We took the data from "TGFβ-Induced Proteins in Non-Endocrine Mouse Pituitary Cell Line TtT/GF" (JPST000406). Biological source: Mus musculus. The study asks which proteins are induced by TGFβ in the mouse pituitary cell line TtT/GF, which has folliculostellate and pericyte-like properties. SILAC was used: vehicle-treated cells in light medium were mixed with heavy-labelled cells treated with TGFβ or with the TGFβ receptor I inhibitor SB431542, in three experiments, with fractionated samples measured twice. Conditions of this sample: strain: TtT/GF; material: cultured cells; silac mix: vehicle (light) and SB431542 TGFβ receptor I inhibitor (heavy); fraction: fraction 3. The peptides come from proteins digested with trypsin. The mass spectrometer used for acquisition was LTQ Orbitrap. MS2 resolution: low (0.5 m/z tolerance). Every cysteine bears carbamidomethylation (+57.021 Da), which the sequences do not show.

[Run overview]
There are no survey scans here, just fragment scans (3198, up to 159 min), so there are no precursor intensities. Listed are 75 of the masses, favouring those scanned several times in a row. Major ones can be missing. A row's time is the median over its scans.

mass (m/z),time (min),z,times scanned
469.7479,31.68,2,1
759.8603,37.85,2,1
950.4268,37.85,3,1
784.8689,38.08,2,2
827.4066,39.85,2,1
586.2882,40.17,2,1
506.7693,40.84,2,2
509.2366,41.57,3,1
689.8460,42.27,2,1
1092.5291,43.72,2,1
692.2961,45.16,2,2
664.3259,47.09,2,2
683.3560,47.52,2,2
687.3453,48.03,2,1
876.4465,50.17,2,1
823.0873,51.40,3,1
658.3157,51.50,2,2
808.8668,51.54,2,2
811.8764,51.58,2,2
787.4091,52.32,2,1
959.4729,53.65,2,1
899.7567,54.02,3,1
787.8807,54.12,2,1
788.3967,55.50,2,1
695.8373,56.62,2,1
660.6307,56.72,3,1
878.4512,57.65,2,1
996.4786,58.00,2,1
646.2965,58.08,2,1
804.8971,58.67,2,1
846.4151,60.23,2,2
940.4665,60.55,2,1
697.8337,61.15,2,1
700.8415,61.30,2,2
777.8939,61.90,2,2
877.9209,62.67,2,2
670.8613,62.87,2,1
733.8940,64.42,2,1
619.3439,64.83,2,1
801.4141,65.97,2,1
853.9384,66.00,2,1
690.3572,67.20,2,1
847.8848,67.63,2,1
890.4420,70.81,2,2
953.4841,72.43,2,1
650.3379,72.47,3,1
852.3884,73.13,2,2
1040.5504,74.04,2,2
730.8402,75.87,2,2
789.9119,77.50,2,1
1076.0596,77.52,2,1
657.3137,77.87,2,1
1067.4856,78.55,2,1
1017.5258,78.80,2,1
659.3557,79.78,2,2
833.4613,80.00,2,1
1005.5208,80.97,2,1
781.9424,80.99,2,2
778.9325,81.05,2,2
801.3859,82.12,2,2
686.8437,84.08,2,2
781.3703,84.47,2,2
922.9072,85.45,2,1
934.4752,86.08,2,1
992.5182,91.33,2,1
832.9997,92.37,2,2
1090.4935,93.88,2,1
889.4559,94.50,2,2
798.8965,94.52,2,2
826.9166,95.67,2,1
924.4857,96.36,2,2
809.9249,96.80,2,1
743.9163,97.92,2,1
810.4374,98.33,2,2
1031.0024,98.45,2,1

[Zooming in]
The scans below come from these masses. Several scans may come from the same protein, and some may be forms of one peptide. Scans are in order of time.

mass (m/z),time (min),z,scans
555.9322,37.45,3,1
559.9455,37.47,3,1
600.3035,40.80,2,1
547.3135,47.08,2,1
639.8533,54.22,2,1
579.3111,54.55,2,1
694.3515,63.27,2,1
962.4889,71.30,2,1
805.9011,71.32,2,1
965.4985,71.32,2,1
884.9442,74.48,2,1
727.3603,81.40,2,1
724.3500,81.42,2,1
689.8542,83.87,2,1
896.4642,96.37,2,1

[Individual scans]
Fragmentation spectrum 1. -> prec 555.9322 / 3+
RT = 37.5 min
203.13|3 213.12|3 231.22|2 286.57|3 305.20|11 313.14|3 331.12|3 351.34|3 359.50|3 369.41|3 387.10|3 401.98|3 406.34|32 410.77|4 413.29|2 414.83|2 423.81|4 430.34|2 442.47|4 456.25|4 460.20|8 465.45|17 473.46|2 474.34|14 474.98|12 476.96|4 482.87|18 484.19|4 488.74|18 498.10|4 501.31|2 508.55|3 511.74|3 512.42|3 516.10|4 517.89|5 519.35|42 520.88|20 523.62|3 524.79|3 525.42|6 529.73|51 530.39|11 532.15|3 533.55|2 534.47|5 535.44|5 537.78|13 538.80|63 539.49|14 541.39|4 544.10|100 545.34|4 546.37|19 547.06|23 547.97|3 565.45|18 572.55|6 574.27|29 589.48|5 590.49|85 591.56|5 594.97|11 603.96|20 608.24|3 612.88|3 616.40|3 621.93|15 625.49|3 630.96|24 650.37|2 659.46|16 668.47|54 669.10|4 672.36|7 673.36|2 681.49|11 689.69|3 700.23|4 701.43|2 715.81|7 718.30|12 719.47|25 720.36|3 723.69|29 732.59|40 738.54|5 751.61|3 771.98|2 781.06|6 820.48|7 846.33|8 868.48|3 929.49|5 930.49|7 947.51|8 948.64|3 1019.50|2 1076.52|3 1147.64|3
Assignment: DSQEEEKTEALTSAK
Assignment confidence: 0.99
Also possible: -
Protein: Gelsolin (Gsn, P13020)
Matched peaks: 305.20 -> y3 +SAK; 406.34 -> y4 +T; 519.35 -> y5 +L; 590.49 -> y6 +A; 719.47 -> y7 +E; 820.48 -> y8 +T; 474.98 -> y9(2+) +K; 539.49 -> y10(2+) +E; 603.96 -> y11(2+) +E; 668.47 -> y12(2+) +E; 732.59 -> y13(2+) +Q; 488.74 -> y13(3+); 203.13 -> b2 +DS; 331.12 -> b3 +Q; 460.20 -> b4 +E; 718.30 -> b6 +EE; 846.33 -> b7 +K; 947.51 -> b8 +T; 474.34 -> b8(2+); 1076.52 -> b9 +E; 538.80 -> b9(2+); 1147.64 -> b10 +A; 574.27 -> b10(2+); 630.96 -> b11(2+) +L; 681.49 -> b12(2+) +T; 594.97 -> y11-H2O(2+); 659.46 -> y12-H2O(2+); 465.45 -> b8-H2O(2+); 529.73 -> b9-H2O(2+); 565.45 -> b10-H2O(2+); 621.93 -> b11-H2O(2+); 591.56 -> y6 isotope; 720.36 -> y7 isotope

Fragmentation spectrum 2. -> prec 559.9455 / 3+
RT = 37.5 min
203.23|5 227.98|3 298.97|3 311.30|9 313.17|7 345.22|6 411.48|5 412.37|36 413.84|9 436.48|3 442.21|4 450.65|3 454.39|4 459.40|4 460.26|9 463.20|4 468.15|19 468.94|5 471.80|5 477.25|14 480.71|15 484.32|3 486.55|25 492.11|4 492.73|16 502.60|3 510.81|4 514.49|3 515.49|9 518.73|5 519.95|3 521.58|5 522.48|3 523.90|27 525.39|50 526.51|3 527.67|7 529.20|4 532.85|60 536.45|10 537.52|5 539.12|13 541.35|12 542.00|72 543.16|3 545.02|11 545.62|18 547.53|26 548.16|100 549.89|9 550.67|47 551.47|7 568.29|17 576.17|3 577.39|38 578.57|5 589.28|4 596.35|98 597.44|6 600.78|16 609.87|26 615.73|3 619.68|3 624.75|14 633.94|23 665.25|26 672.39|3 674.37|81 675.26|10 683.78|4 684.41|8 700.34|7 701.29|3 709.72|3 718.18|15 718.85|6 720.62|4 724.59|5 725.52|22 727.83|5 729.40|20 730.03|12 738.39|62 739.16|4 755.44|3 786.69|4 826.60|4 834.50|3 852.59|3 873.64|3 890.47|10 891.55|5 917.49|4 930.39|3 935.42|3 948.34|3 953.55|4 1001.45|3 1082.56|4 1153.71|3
Against scan 1, this peptide measures about 12.04 Da heavier. Shared peaks include that scan's b2, b4 and b6. Shifted by that mass, divided by the ion's charge: that scan's y9(2+) to 480.71, y10(2+) to 545.62, y11(2+) to 609.87, y12(2+) to 674.37, y13(2+) to 738.39.
Assignment: DSQEEEK(+6)TEALTSAK(+6)
Assignment confidence: 0.99
Also possible: -
Protein: Gelsolin (Gsn, P13020)
Matched peaks: 311.30 -> y3 +SAK(+6); 412.37 -> y4 +T; 525.39 -> y5 +L; 596.35 -> y6 +A; 725.52 -> y7 +E; 826.60 -> y8 +T; 413.84 -> y8(2+); 480.71 -> y9(2+) +K(+6); 545.62 -> y10(2+) +E; 609.87 -> y11(2+) +E; 674.37 -> y12(2+) +E; 738.39 -> y13(2+) +Q; 492.73 -> y13(3+); 203.23 -> b2 +DS; 460.26 -> b4 +QE; 589.28 -> b5 +E; 718.18 -> b6 +E; 953.55 -> b8 +K(+6)T; 477.25 -> b8(2+); 1082.56 -> b9 +E; 542.00 -> b9(2+); 577.39 -> b10(2+) +A; 633.94 -> b11(2+) +L; 684.41 -> b12(2+) +T; 536.45 -> y10-H2O(2+); 729.40 -> y13-H2O(2+); 313.17 -> b3-H2O; 442.21 -> b4-H2O; 532.85 -> b9-H2O(2+); 568.29 -> b10-H2O(2+); 624.75 -> b11-H2O(2+); 526.51 -> y5 isotope; 597.44 -> y6 isotope

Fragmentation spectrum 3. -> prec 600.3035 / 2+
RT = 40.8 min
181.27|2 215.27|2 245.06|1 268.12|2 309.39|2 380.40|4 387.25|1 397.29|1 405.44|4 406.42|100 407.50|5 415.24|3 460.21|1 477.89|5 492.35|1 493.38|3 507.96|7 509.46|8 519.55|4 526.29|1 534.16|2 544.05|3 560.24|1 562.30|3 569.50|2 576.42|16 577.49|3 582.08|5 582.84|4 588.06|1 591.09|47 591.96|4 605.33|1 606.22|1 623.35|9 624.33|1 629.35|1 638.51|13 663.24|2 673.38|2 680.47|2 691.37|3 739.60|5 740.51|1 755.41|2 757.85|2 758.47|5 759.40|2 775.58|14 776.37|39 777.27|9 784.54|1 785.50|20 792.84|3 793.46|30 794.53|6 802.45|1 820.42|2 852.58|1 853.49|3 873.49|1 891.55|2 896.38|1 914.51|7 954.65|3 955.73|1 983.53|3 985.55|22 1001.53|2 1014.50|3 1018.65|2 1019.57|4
Assignment: LTAEFEEAQR(+6)
Assignment confidence: 0.99
Also possible: -
Protein: Ribosome-binding protein 1 (Rrbp1, Q99PL5)
Matched peaks: 181.27 -> y1 +R(+6); 380.40 -> y3 +AQ; 509.46 -> y4 +E; 638.51 -> y5 +E; 785.50 -> y6 +F; 914.51 -> y7 +E; 985.55 -> y8 +A; 493.38 -> y8(2+); 544.05 -> y9(2+) +T; 215.27 -> b2 +LT; 415.24 -> b4 +AE; 562.30 -> b5 +F; 691.37 -> b6 +E; 820.42 -> b7 +E; 1019.57 -> b9 +AQ; 673.38 -> b6-H2O; 591.09 -> p-H2O(2+)

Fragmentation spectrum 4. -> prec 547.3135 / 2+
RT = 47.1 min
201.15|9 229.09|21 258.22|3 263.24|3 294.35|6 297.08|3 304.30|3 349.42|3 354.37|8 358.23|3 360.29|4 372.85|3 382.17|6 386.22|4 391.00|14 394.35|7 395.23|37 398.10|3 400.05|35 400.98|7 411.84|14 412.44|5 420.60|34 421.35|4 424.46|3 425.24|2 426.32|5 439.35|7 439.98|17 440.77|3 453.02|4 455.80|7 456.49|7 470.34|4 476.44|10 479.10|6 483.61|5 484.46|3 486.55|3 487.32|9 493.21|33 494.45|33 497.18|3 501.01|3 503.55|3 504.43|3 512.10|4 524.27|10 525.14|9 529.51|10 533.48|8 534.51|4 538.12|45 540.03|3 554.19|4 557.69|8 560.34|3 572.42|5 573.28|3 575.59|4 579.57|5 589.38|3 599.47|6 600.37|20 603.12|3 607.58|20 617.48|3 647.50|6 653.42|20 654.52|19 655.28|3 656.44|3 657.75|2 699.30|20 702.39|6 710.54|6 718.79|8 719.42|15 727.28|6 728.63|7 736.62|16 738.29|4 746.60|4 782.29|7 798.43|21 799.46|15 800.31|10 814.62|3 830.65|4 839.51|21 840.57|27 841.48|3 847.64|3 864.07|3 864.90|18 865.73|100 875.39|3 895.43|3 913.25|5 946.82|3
Assignment: VEEEIVTLR(+6)
Assignment confidence: 0.99
Also possible: -
Protein: Tumor protein D54 (Tpd52l2, Q9CYZ2)
Matched peaks: 294.35 -> y2 +LR(+6); 395.23 -> y3 +T; 494.45 -> y4 +V; 607.58 -> y5 +I; 736.62 -> y6 +E; 865.73 -> y7 +E; 229.09 -> b2 +VE; 358.23 -> b3 +E; 487.32 -> b4 +E; 600.37 -> b5 +I; 699.30 -> b6 +V; 476.44 -> y4-H2O; 847.64 -> y7-H2O; 201.15 -> a2; 538.12 -> p-H2O(2+)

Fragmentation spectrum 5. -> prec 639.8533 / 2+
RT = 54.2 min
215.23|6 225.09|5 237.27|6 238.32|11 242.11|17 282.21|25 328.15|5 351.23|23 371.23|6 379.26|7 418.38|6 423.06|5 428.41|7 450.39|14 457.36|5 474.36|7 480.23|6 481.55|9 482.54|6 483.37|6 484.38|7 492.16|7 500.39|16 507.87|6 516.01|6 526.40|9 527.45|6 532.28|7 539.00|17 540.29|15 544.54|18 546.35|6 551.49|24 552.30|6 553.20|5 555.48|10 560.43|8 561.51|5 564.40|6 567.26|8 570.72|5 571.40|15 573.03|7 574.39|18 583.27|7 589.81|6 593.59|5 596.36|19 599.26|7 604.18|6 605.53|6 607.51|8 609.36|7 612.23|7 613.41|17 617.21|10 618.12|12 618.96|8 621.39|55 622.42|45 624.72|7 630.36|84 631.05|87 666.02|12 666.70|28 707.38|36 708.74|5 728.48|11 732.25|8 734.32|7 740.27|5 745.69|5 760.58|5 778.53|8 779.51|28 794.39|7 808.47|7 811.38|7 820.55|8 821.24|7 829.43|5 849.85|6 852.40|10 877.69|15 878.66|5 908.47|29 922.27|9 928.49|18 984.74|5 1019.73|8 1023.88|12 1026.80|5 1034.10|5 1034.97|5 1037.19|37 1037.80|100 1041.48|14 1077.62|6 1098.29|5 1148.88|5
Assignment: IQEELDTVIGR(+6)
Assignment confidence: 0.99
Also possible: -
Protein: Cytochrome P450 1A1 (Cyp1a1, P00184)
Matched peaks: 238.32 -> y2 +GR(+6); 351.23 -> y3 +I; 450.39 -> y4 +V; 551.49 -> y5 +T; 779.51 -> y7 +LD; 908.47 -> y8 +E; 1037.80 -> y9 +E; 242.11 -> b2 +IQ; 371.23 -> b3 +E; 500.39 -> b4 +E; 613.41 -> b5 +L; 728.48 -> b6 +D; 829.43 -> b7 +T; 928.49 -> b8 +V; 1041.48 -> b9 +I; 225.09 -> b2-NH3; 596.36 -> b5-NH3; 811.38 -> b7-H2O; 631.05 -> p-H2O(2+); 552.30 -> y5 isotope

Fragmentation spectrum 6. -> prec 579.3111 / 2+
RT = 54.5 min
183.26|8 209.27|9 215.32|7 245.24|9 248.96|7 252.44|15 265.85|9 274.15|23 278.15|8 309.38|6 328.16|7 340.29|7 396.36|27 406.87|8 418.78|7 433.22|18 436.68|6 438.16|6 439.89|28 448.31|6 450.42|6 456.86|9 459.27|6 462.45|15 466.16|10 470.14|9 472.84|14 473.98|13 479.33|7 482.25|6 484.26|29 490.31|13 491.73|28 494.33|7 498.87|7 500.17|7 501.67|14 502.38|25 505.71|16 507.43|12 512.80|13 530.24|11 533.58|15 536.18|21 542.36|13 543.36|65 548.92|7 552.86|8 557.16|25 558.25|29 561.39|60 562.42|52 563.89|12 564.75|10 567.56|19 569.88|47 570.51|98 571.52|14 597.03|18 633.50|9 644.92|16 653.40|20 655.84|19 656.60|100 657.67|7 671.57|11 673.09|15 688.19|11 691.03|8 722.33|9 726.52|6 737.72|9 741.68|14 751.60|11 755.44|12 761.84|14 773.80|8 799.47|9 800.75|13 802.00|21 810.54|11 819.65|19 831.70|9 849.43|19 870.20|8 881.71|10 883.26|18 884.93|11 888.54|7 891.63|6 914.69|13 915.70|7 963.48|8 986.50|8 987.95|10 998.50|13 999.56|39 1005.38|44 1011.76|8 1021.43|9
Assignment: SADEVLFSGVK(+6)
Assignment confidence: 0.99
Also possible: -
Protein: Sorting nexin-5 (Snx5, Q9D8U8)
Matched peaks: 309.38 -> y3 +GVK(+6); 396.36 -> y4 +S; 543.36 -> y5 +F; 656.60 -> y6 +L; 755.44 -> y7 +V; 999.56 -> y9 +DE; 274.15 -> b3 +SAD; 849.43 -> b8; 1005.38 -> b10 +GV; 484.26 -> b5-H2O; 888.54 -> b9-H2O; 570.51 -> p-H2O(2+); 657.67 -> y6 isotope

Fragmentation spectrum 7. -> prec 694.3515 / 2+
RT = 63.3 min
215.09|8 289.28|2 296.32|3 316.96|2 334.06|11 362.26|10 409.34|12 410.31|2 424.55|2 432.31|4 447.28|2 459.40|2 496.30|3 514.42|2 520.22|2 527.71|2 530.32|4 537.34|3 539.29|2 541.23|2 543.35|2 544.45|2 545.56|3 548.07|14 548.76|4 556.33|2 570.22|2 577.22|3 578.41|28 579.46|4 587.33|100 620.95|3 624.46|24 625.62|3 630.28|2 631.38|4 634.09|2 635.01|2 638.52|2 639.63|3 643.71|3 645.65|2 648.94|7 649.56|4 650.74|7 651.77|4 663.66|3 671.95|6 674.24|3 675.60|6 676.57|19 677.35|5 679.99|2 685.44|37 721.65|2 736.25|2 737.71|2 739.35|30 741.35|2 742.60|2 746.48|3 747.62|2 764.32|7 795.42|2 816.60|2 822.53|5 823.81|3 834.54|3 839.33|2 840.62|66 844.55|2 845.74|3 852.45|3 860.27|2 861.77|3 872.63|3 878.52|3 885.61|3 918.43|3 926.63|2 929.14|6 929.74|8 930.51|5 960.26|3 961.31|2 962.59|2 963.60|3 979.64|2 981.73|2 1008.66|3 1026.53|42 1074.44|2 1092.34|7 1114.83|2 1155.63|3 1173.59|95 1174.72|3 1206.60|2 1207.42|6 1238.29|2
Assignment: TIFWTDSQLDR(+6)
Assignment confidence: 0.99
Also possible: -
Protein: Nidogen-1 (Nid1, P10493)
Matched peaks: 296.32 -> y2 +DR(+6); 409.34 -> y3 +L; 537.34 -> y4 +Q; 624.46 -> y5 +S; 739.35 -> y6 +D; 840.62 -> y7 +T; 1026.53 -> y8 +W; 1173.59 -> y9 +F; 587.33 -> y9(2+); 215.09 -> b2 +TI; 362.26 -> b3 +F; 548.07 -> b4 +W; 764.32 -> b6 +TD; 1207.42 -> b10; 1155.63 -> y9-H2O; 578.41 -> y9-H2O(2+); 530.32 -> b4-H2O; 631.38 -> b5-H2O; 746.48 -> b6-H2O; 334.06 -> a3; 685.44 -> p-H2O(2+); 410.31 -> y3 isotope; 625.62 -> y5 isotope; 1174.72 -> y9 isotope

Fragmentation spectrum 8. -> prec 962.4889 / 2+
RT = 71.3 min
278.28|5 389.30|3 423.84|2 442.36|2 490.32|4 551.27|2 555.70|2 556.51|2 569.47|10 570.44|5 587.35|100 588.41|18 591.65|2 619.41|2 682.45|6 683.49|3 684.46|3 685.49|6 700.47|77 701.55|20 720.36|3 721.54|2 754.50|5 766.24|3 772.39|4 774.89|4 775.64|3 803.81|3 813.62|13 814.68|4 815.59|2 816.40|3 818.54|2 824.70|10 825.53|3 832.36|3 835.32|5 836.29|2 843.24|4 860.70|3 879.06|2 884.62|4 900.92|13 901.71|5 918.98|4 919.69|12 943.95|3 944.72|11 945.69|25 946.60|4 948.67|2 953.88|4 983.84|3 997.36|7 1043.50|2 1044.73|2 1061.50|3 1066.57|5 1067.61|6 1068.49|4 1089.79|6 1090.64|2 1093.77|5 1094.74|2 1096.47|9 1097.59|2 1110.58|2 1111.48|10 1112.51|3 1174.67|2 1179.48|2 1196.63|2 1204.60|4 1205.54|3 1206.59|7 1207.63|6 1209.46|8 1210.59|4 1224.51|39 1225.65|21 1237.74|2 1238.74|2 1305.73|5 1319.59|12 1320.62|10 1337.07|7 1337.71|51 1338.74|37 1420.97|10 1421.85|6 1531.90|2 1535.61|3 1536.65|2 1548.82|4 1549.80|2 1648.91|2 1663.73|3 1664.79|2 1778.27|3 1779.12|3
Assignment: YLVQDTDEFILPTGANK
Assignment confidence: 0.99
Also possible: -
Protein: Mitochondrial import inner membrane translocase subunit Tim23 (Timm23, Q9WTQ8)
Matched peaks: 389.30 -> y4; 490.32 -> y5 +T; 587.35 -> y6 +P; 700.47 -> y7 +L; 813.62 -> y8 +I; 1089.79 -> y10 +EF; 1204.60 -> y11 +D; 1305.73 -> y12 +T; 1420.97 -> y13 +D; 1548.82 -> y14 +Q; 774.89 -> y14(2+); 824.70 -> y15(2+) +V; 619.41 -> b5; 720.36 -> b6 +T; 835.32 -> b7 +D; 1111.48 -> b9 +EF; 1224.51 -> b10 +I; 1337.71 -> b11 +L; 1663.73 -> b15; 569.47 -> y6-H2O; 682.45 -> y7-H2O; 1531.90 -> y14-NH3; 1206.59 -> b10-H2O; 1319.59 -> b11-H2O; 588.41 -> y6 isotope; 701.55 -> y7 isotope; 721.54 -> b6 isotope; 814.68 -> y8 isotope; 836.29 -> b7 isotope; 1090.64 -> y10 isotope; 1112.51 -> b9 isotope; 1205.54 -> y11 isotope; 1225.65 -> b10 isotope; 1320.62 -> b11-H2O isotope; 1338.74 -> b11 isotope; 1421.85 -> y13 isotope; 1549.80 -> y14 isotope; 1664.79 -> b15 isotope

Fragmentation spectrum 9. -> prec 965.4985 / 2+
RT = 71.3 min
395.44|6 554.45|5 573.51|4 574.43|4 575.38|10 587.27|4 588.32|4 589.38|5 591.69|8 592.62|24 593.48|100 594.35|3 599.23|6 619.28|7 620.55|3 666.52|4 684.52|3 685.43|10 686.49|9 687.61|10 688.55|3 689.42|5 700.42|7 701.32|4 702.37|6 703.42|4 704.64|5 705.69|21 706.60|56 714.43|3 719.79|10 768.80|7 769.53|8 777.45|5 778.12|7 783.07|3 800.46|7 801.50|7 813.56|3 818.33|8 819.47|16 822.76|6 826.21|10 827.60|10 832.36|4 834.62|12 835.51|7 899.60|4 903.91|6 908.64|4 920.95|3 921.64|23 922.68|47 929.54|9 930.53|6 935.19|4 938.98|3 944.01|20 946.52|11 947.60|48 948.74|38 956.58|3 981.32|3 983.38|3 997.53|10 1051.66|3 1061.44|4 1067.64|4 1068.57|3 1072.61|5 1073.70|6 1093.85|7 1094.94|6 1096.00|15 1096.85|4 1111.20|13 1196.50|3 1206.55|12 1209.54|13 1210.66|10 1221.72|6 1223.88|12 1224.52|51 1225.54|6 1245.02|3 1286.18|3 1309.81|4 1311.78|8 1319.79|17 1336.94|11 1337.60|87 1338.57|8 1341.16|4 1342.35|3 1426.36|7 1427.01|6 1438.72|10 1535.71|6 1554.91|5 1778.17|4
Compared with scan 8, this peptide measures about 6.02 Da heavier. The peaks in common include scan 8's b5, b10 and b11. Moved by the same mass: scan 8's y6 to 593.48, y7 to 706.60, y8 to 819.47, y12 to 1311.78, y14 to 1554.91.
Assignment: YLVQDTDEFILPTGANK(+6)
Assignment confidence: 0.98
Also possible: -
Protein: Mitochondrial import inner membrane translocase subunit Tim23 (Timm23, Q9WTQ8)
Matched peaks: 593.48 -> y6; 706.60 -> y7 +L; 819.47 -> y8 +I; 1311.78 -> y12; 1554.91 -> y14 +QD; 827.60 -> y15(2+) +V; 619.28 -> b5; 1224.52 -> b10; 1337.60 -> b11 +L; 1535.71 -> b13 +PT; 575.38 -> y6-H2O; 689.42 -> y7-NH3; 801.50 -> y8-H2O; 702.37 -> b6-H2O; 818.33 -> b7-NH3; 946.52 -> b8-H2O; 1206.55 -> b10-H2O; 1319.79 -> b11-H2O; 956.58 -> p-H2O(2+); 594.35 -> y6 isotope; 1225.54 -> b10 isotope; 1338.57 -> b11 isotope

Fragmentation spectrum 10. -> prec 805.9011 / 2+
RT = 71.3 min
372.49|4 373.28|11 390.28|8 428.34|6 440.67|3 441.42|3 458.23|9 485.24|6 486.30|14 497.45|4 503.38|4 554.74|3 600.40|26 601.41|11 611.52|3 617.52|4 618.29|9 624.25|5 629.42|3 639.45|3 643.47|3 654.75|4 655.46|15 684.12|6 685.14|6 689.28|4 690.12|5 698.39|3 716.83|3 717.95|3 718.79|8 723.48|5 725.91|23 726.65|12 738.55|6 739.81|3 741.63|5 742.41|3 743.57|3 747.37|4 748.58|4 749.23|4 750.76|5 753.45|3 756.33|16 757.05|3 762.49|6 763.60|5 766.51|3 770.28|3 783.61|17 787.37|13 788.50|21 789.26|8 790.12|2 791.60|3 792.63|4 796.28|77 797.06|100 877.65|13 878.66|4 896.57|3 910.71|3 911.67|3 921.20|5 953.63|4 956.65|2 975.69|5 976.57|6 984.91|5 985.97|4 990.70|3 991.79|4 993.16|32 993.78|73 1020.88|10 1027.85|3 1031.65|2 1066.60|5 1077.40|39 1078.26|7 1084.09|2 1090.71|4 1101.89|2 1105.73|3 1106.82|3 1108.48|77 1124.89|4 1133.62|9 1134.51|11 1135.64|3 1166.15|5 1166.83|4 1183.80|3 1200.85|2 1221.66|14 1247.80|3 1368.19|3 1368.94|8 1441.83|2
Assignment: QNFIDPLQNLCDK(+6)
Assignment confidence: 0.99
Also possible: -
Protein: Endophilin-A2 (Sh3gl1, Q62419)
Matched peaks: 428.34 -> y3 +CDK(+6); 655.46 -> y5 +NL; 783.61 -> y6 +Q; 896.57 -> y7 +L; 993.78 -> y8 +P; 1108.48 -> y9 +D; 1221.66 -> y10 +I; 390.28 -> b3 +QNF; 503.38 -> b4 +I; 618.29 -> b5 +D; 956.65 -> b8 +PLQ; 1183.80 -> b10 +NL; 766.51 -> y6-NH3; 976.57 -> y8-NH3; 373.28 -> b3-NH3; 485.24 -> b4-H2O; 486.30 -> b4-NH3; 600.40 -> b5-H2O; 698.39 -> b6-NH3; 797.06 -> p-H2O(2+)

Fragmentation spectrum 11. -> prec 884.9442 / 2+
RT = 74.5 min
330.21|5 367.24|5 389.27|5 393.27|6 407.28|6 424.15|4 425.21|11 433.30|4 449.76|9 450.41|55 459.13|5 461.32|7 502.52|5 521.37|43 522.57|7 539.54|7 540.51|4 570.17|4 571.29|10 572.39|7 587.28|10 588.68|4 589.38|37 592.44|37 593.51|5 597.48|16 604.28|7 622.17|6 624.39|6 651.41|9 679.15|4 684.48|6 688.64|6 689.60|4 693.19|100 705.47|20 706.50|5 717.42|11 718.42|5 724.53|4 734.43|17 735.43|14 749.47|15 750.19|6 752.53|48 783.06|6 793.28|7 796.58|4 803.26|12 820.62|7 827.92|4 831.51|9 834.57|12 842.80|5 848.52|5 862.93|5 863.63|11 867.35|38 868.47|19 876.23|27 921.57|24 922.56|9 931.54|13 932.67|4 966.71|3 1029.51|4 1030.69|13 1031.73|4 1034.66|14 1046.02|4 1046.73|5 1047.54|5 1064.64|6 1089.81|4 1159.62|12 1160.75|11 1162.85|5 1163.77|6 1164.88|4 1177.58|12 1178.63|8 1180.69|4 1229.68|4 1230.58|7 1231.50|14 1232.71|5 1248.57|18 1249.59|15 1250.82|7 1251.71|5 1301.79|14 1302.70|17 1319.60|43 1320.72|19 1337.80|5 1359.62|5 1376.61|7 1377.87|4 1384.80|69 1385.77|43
Assignment: GFLNSSELSELAAGPDR(+6)
Assignment confidence: 0.99
Also possible: -
Protein: Elongation factor Ts, mitochondrial (Tsfm, Q9CZR8)
Matched peaks: 393.27 -> y3 +PDR(+6); 450.41 -> y4 +G; 521.37 -> y5 +A; 592.44 -> y6 +A; 705.47 -> y7 +L; 834.57 -> y8 +E; 921.57 -> y9 +S; 461.32 -> y9(2+); 1034.66 -> y10 +L; 1163.77 -> y11 +E; 1337.80 -> y13 +SS; 735.43 -> b7; 848.52 -> b8 +L; 1064.64 -> b10 +SE; 1177.58 -> b11 +L; 1248.57 -> b12 +A; 1319.60 -> b13 +A; 433.30 -> y4-NH3; 589.38 -> b6-NH3; 717.42 -> b7-H2O; 831.51 -> b8-NH3; 1159.62 -> b11-H2O; 1301.79 -> b13-H2O; 1302.70 -> b13-NH3; 876.23 -> p-H2O(2+); 593.51 -> y6 isotope; 706.50 -> y7 isotope; 922.56 -> y9 isotope; 1160.75 -> b11-H2O isotope; 1164.88 -> y11 isotope; 1178.63 -> b11 isotope; 1249.59 -> b12 isotope

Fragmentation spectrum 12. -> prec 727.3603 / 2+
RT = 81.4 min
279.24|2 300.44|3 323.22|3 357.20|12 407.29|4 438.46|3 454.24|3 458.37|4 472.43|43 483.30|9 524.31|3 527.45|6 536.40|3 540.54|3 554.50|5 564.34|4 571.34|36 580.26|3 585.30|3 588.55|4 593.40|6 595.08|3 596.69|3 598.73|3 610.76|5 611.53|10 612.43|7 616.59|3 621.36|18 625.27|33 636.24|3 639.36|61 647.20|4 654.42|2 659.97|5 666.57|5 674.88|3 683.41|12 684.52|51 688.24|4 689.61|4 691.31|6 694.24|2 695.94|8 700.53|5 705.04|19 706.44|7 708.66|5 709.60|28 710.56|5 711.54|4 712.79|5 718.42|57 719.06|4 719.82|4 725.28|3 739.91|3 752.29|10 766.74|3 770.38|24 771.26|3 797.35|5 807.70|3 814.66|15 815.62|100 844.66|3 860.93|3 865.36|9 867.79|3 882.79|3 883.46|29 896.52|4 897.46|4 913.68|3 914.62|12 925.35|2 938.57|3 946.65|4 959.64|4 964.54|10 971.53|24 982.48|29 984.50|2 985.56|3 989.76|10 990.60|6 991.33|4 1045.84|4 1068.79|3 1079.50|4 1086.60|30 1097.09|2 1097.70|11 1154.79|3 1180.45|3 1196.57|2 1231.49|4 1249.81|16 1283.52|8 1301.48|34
Assignment: GFYDGVMLVDGFK(+6)
Assignment confidence: 0.99
Also possible: -
Protein: Leucine--tRNA ligase, cytoplasmic (Lars1, Q8BMJ2)
Matched peaks: 300.44 -> y2 +FK(+6); 357.20 -> y3 +G; 472.43 -> y4 +D; 571.34 -> y5 +V; 684.52 -> y6 +L; 815.62 -> y7 +M; 914.62 -> y8 +V; 971.53 -> y9 +G; 1086.60 -> y10 +D; 1249.81 -> y11 +Y; 625.27 -> y11(2+); 483.30 -> b4; 639.36 -> b6 +GV; 770.38 -> b7 +M; 883.46 -> b8 +L; 982.48 -> b9 +V; 1097.70 -> b10 +D; 1301.48 -> b12 +GF; 896.52 -> y8-H2O; 621.36 -> b6-H2O; 752.29 -> b7-H2O; 865.36 -> b8-H2O; 964.54 -> b9-H2O; 1079.50 -> b10-H2O; 718.42 -> p-H2O(2+); 771.26 -> b7 isotope

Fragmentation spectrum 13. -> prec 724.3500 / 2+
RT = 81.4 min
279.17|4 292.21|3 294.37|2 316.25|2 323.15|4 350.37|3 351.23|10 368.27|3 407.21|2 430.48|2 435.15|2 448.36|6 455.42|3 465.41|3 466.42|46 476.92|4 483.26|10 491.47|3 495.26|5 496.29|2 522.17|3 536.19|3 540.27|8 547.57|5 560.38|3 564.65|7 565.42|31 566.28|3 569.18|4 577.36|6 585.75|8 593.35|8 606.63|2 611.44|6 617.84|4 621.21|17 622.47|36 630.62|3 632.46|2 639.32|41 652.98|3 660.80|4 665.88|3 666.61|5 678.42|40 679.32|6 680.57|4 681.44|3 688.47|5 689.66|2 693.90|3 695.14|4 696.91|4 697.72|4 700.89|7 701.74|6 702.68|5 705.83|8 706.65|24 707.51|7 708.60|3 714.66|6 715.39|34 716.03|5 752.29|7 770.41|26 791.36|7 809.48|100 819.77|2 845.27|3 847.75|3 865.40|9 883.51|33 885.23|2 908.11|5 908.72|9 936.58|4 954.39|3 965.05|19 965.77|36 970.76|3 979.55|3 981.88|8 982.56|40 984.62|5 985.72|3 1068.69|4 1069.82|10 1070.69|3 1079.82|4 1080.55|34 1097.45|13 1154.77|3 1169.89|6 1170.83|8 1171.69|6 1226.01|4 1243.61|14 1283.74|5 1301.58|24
Compared with scan 12, this peptide measures about 6.02 Da lighter. Shared peaks include that scan's b4, b6, b7, b8, b9, b10 and b12. Moved by the same mass: scan 12's y2 to 294.37, y3 to 351.23, y4 to 466.42, y5 to 565.42, y6 to 678.42.
Assignment: GFYDGVMLVDGFK
Assignment confidence: 0.99
Also possible: -
Protein: Leucine--tRNA ligase, cytoplasmic (Lars1, Q8BMJ2)
Matched peaks: 294.37 -> y2 +FK; 351.23 -> y3 +G; 466.42 -> y4 +D; 565.42 -> y5 +V; 678.42 -> y6 +L; 809.48 -> y7 +M; 908.72 -> y8 +V; 965.77 -> y9 +G; 1080.55 -> y10 +D; 1243.61 -> y11 +Y; 622.47 -> y11(2+); 368.27 -> b3 +GFY; 483.26 -> b4 +D; 540.27 -> b5 +G; 639.32 -> b6 +V; 770.41 -> b7 +M; 883.51 -> b8 +L; 982.56 -> b9 +V; 1097.45 -> b10 +D; 1301.58 -> b12 +GF; 448.36 -> y4-H2O; 522.17 -> b5-H2O; 621.21 -> b6-H2O; 752.29 -> b7-H2O; 865.40 -> b8-H2O; 715.39 -> p-H2O(2+); 566.28 -> y5 isotope; 679.32 -> y6 isotope

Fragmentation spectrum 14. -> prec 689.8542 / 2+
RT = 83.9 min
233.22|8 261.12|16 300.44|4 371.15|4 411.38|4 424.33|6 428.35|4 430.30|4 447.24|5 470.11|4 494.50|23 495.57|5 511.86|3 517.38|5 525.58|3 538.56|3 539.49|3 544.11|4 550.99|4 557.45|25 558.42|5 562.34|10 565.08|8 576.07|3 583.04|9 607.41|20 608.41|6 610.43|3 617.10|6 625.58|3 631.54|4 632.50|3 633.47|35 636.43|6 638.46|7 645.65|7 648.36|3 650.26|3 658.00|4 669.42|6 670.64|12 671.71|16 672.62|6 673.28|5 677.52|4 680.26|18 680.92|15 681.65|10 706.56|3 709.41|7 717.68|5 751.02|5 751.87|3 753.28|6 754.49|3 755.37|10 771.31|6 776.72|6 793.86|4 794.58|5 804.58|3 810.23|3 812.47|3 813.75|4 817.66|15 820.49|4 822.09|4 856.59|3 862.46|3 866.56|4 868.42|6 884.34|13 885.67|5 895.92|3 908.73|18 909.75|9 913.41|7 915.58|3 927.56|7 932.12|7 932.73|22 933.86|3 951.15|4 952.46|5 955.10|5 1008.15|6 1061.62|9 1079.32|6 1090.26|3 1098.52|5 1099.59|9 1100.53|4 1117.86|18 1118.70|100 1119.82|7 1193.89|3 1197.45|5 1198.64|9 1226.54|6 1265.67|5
Assignment: IFGEDFIEQFK(+6)
Assignment confidence: 0.99
Also possible: -
Protein: Heat shock 70 kDa protein 12A (Hspa12a, Q8K0U4)
Matched peaks: 428.35 -> y3 +QFK(+6); 557.45 -> y4 +E; 670.64 -> y5 +I; 817.66 -> y6 +F; 932.73 -> y7 +D; 1061.62 -> y8 +E; 1118.70 -> y9 +G; 1265.67 -> y10 +F; 633.47 -> y10(2+); 261.12 -> b2 +IF; 447.24 -> b4 +GE; 562.34 -> b5 +D; 709.41 -> b6 +F; 411.38 -> y3-NH3; 539.49 -> y4-H2O; 915.58 -> y7-NH3; 804.58 -> b7-H2O; 233.22 -> a2; 1198.64 -> a10; 680.92 -> p-H2O(2+); 558.42 -> y4 isotope; 933.86 -> y7 isotope; 1119.82 -> y9 isotope

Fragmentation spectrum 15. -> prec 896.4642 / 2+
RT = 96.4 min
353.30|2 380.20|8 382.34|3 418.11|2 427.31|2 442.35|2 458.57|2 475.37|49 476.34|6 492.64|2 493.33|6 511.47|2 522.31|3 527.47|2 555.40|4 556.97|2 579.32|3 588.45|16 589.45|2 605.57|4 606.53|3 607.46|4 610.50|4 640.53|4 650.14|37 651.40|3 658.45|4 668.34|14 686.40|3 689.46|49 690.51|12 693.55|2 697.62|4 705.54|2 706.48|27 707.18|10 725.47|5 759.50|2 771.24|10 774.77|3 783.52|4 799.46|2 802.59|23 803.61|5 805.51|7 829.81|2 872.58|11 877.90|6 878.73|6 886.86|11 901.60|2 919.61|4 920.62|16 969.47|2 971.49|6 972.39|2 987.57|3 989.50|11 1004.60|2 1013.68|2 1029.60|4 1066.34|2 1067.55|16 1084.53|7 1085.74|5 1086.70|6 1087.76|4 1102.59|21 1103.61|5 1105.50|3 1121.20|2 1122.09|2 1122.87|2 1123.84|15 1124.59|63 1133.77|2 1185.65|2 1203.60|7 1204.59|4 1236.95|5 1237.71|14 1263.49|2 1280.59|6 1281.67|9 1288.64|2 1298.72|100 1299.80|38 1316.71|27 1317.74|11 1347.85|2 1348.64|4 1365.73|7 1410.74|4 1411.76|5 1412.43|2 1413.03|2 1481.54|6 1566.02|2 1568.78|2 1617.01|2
Assignment: LLAEQLGFDFFEASAK(+6)
Assignment confidence: 0.99
Also possible: -
Protein: Ras-related protein Rab-3B (Rab3b, Q9CZT8)
Matched peaks: 382.34 -> y4; 511.47 -> y5 +E; 658.45 -> y6 +F; 805.51 -> y7 +F; 920.62 -> y8 +D; 1067.55 -> y9 +F; 1124.59 -> y10 +G; 1237.71 -> y11 +L; 1365.73 -> y12 +Q; 783.52 -> y14(2+) +AE; 427.31 -> b4; 555.40 -> b5 +Q; 668.34 -> b6 +L; 725.47 -> b7 +G; 872.58 -> b8 +F; 987.57 -> b9 +D; 1281.67 -> b11 +FF; 1410.74 -> b12 +E; 1568.78 -> b14 +AS; 493.33 -> y5-H2O; 1348.64 -> y12-NH3; 651.40 -> b6-NH3; 969.47 -> b9-H2O

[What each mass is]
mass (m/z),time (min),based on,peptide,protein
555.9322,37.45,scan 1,DSQEEEKTEALTSAK,Gsn
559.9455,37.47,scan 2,DSQEEEK(+6)TEALTSAK(+6),Gsn
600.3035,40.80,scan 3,LTAEFEEAQR(+6),Rrbp1
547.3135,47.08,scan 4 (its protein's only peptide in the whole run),VEEEIVTLR(+6),Tpd52l2 (rests on one peptide)
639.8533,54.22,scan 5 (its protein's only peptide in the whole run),IQEELDTVIGR(+6),Cyp1a1 (rests on one peptide)
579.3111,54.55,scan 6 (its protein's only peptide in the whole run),SADEVLFSGVK(+6),Snx5 (rests on one peptide)
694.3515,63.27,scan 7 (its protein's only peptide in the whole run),TIFWTDSQLDR(+6),Nid1 (rests on one peptide)
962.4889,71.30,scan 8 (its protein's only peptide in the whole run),YLVQDTDEFILPTGANK,Timm23 (rests on one peptide)
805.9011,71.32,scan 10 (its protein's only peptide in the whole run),QNFIDPLQNLCDK(+6),Sh3gl1 (rests on one peptide)
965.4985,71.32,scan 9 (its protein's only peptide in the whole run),YLVQDTDEFILPTGANK(+6),Timm23 (rests on one peptide)
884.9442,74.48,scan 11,GFLNSSELSELAAGPDR(+6),Tsfm
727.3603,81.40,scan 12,GFYDGVMLVDGFK(+6),Lars1
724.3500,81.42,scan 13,GFYDGVMLVDGFK,Lars1
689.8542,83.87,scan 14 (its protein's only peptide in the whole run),IFGEDFIEQFK(+6),Hspa12a (rests on one peptide)
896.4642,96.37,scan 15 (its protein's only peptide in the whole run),LLAEQLGFDFFEASAK(+6),Rab3b (rests on one peptide)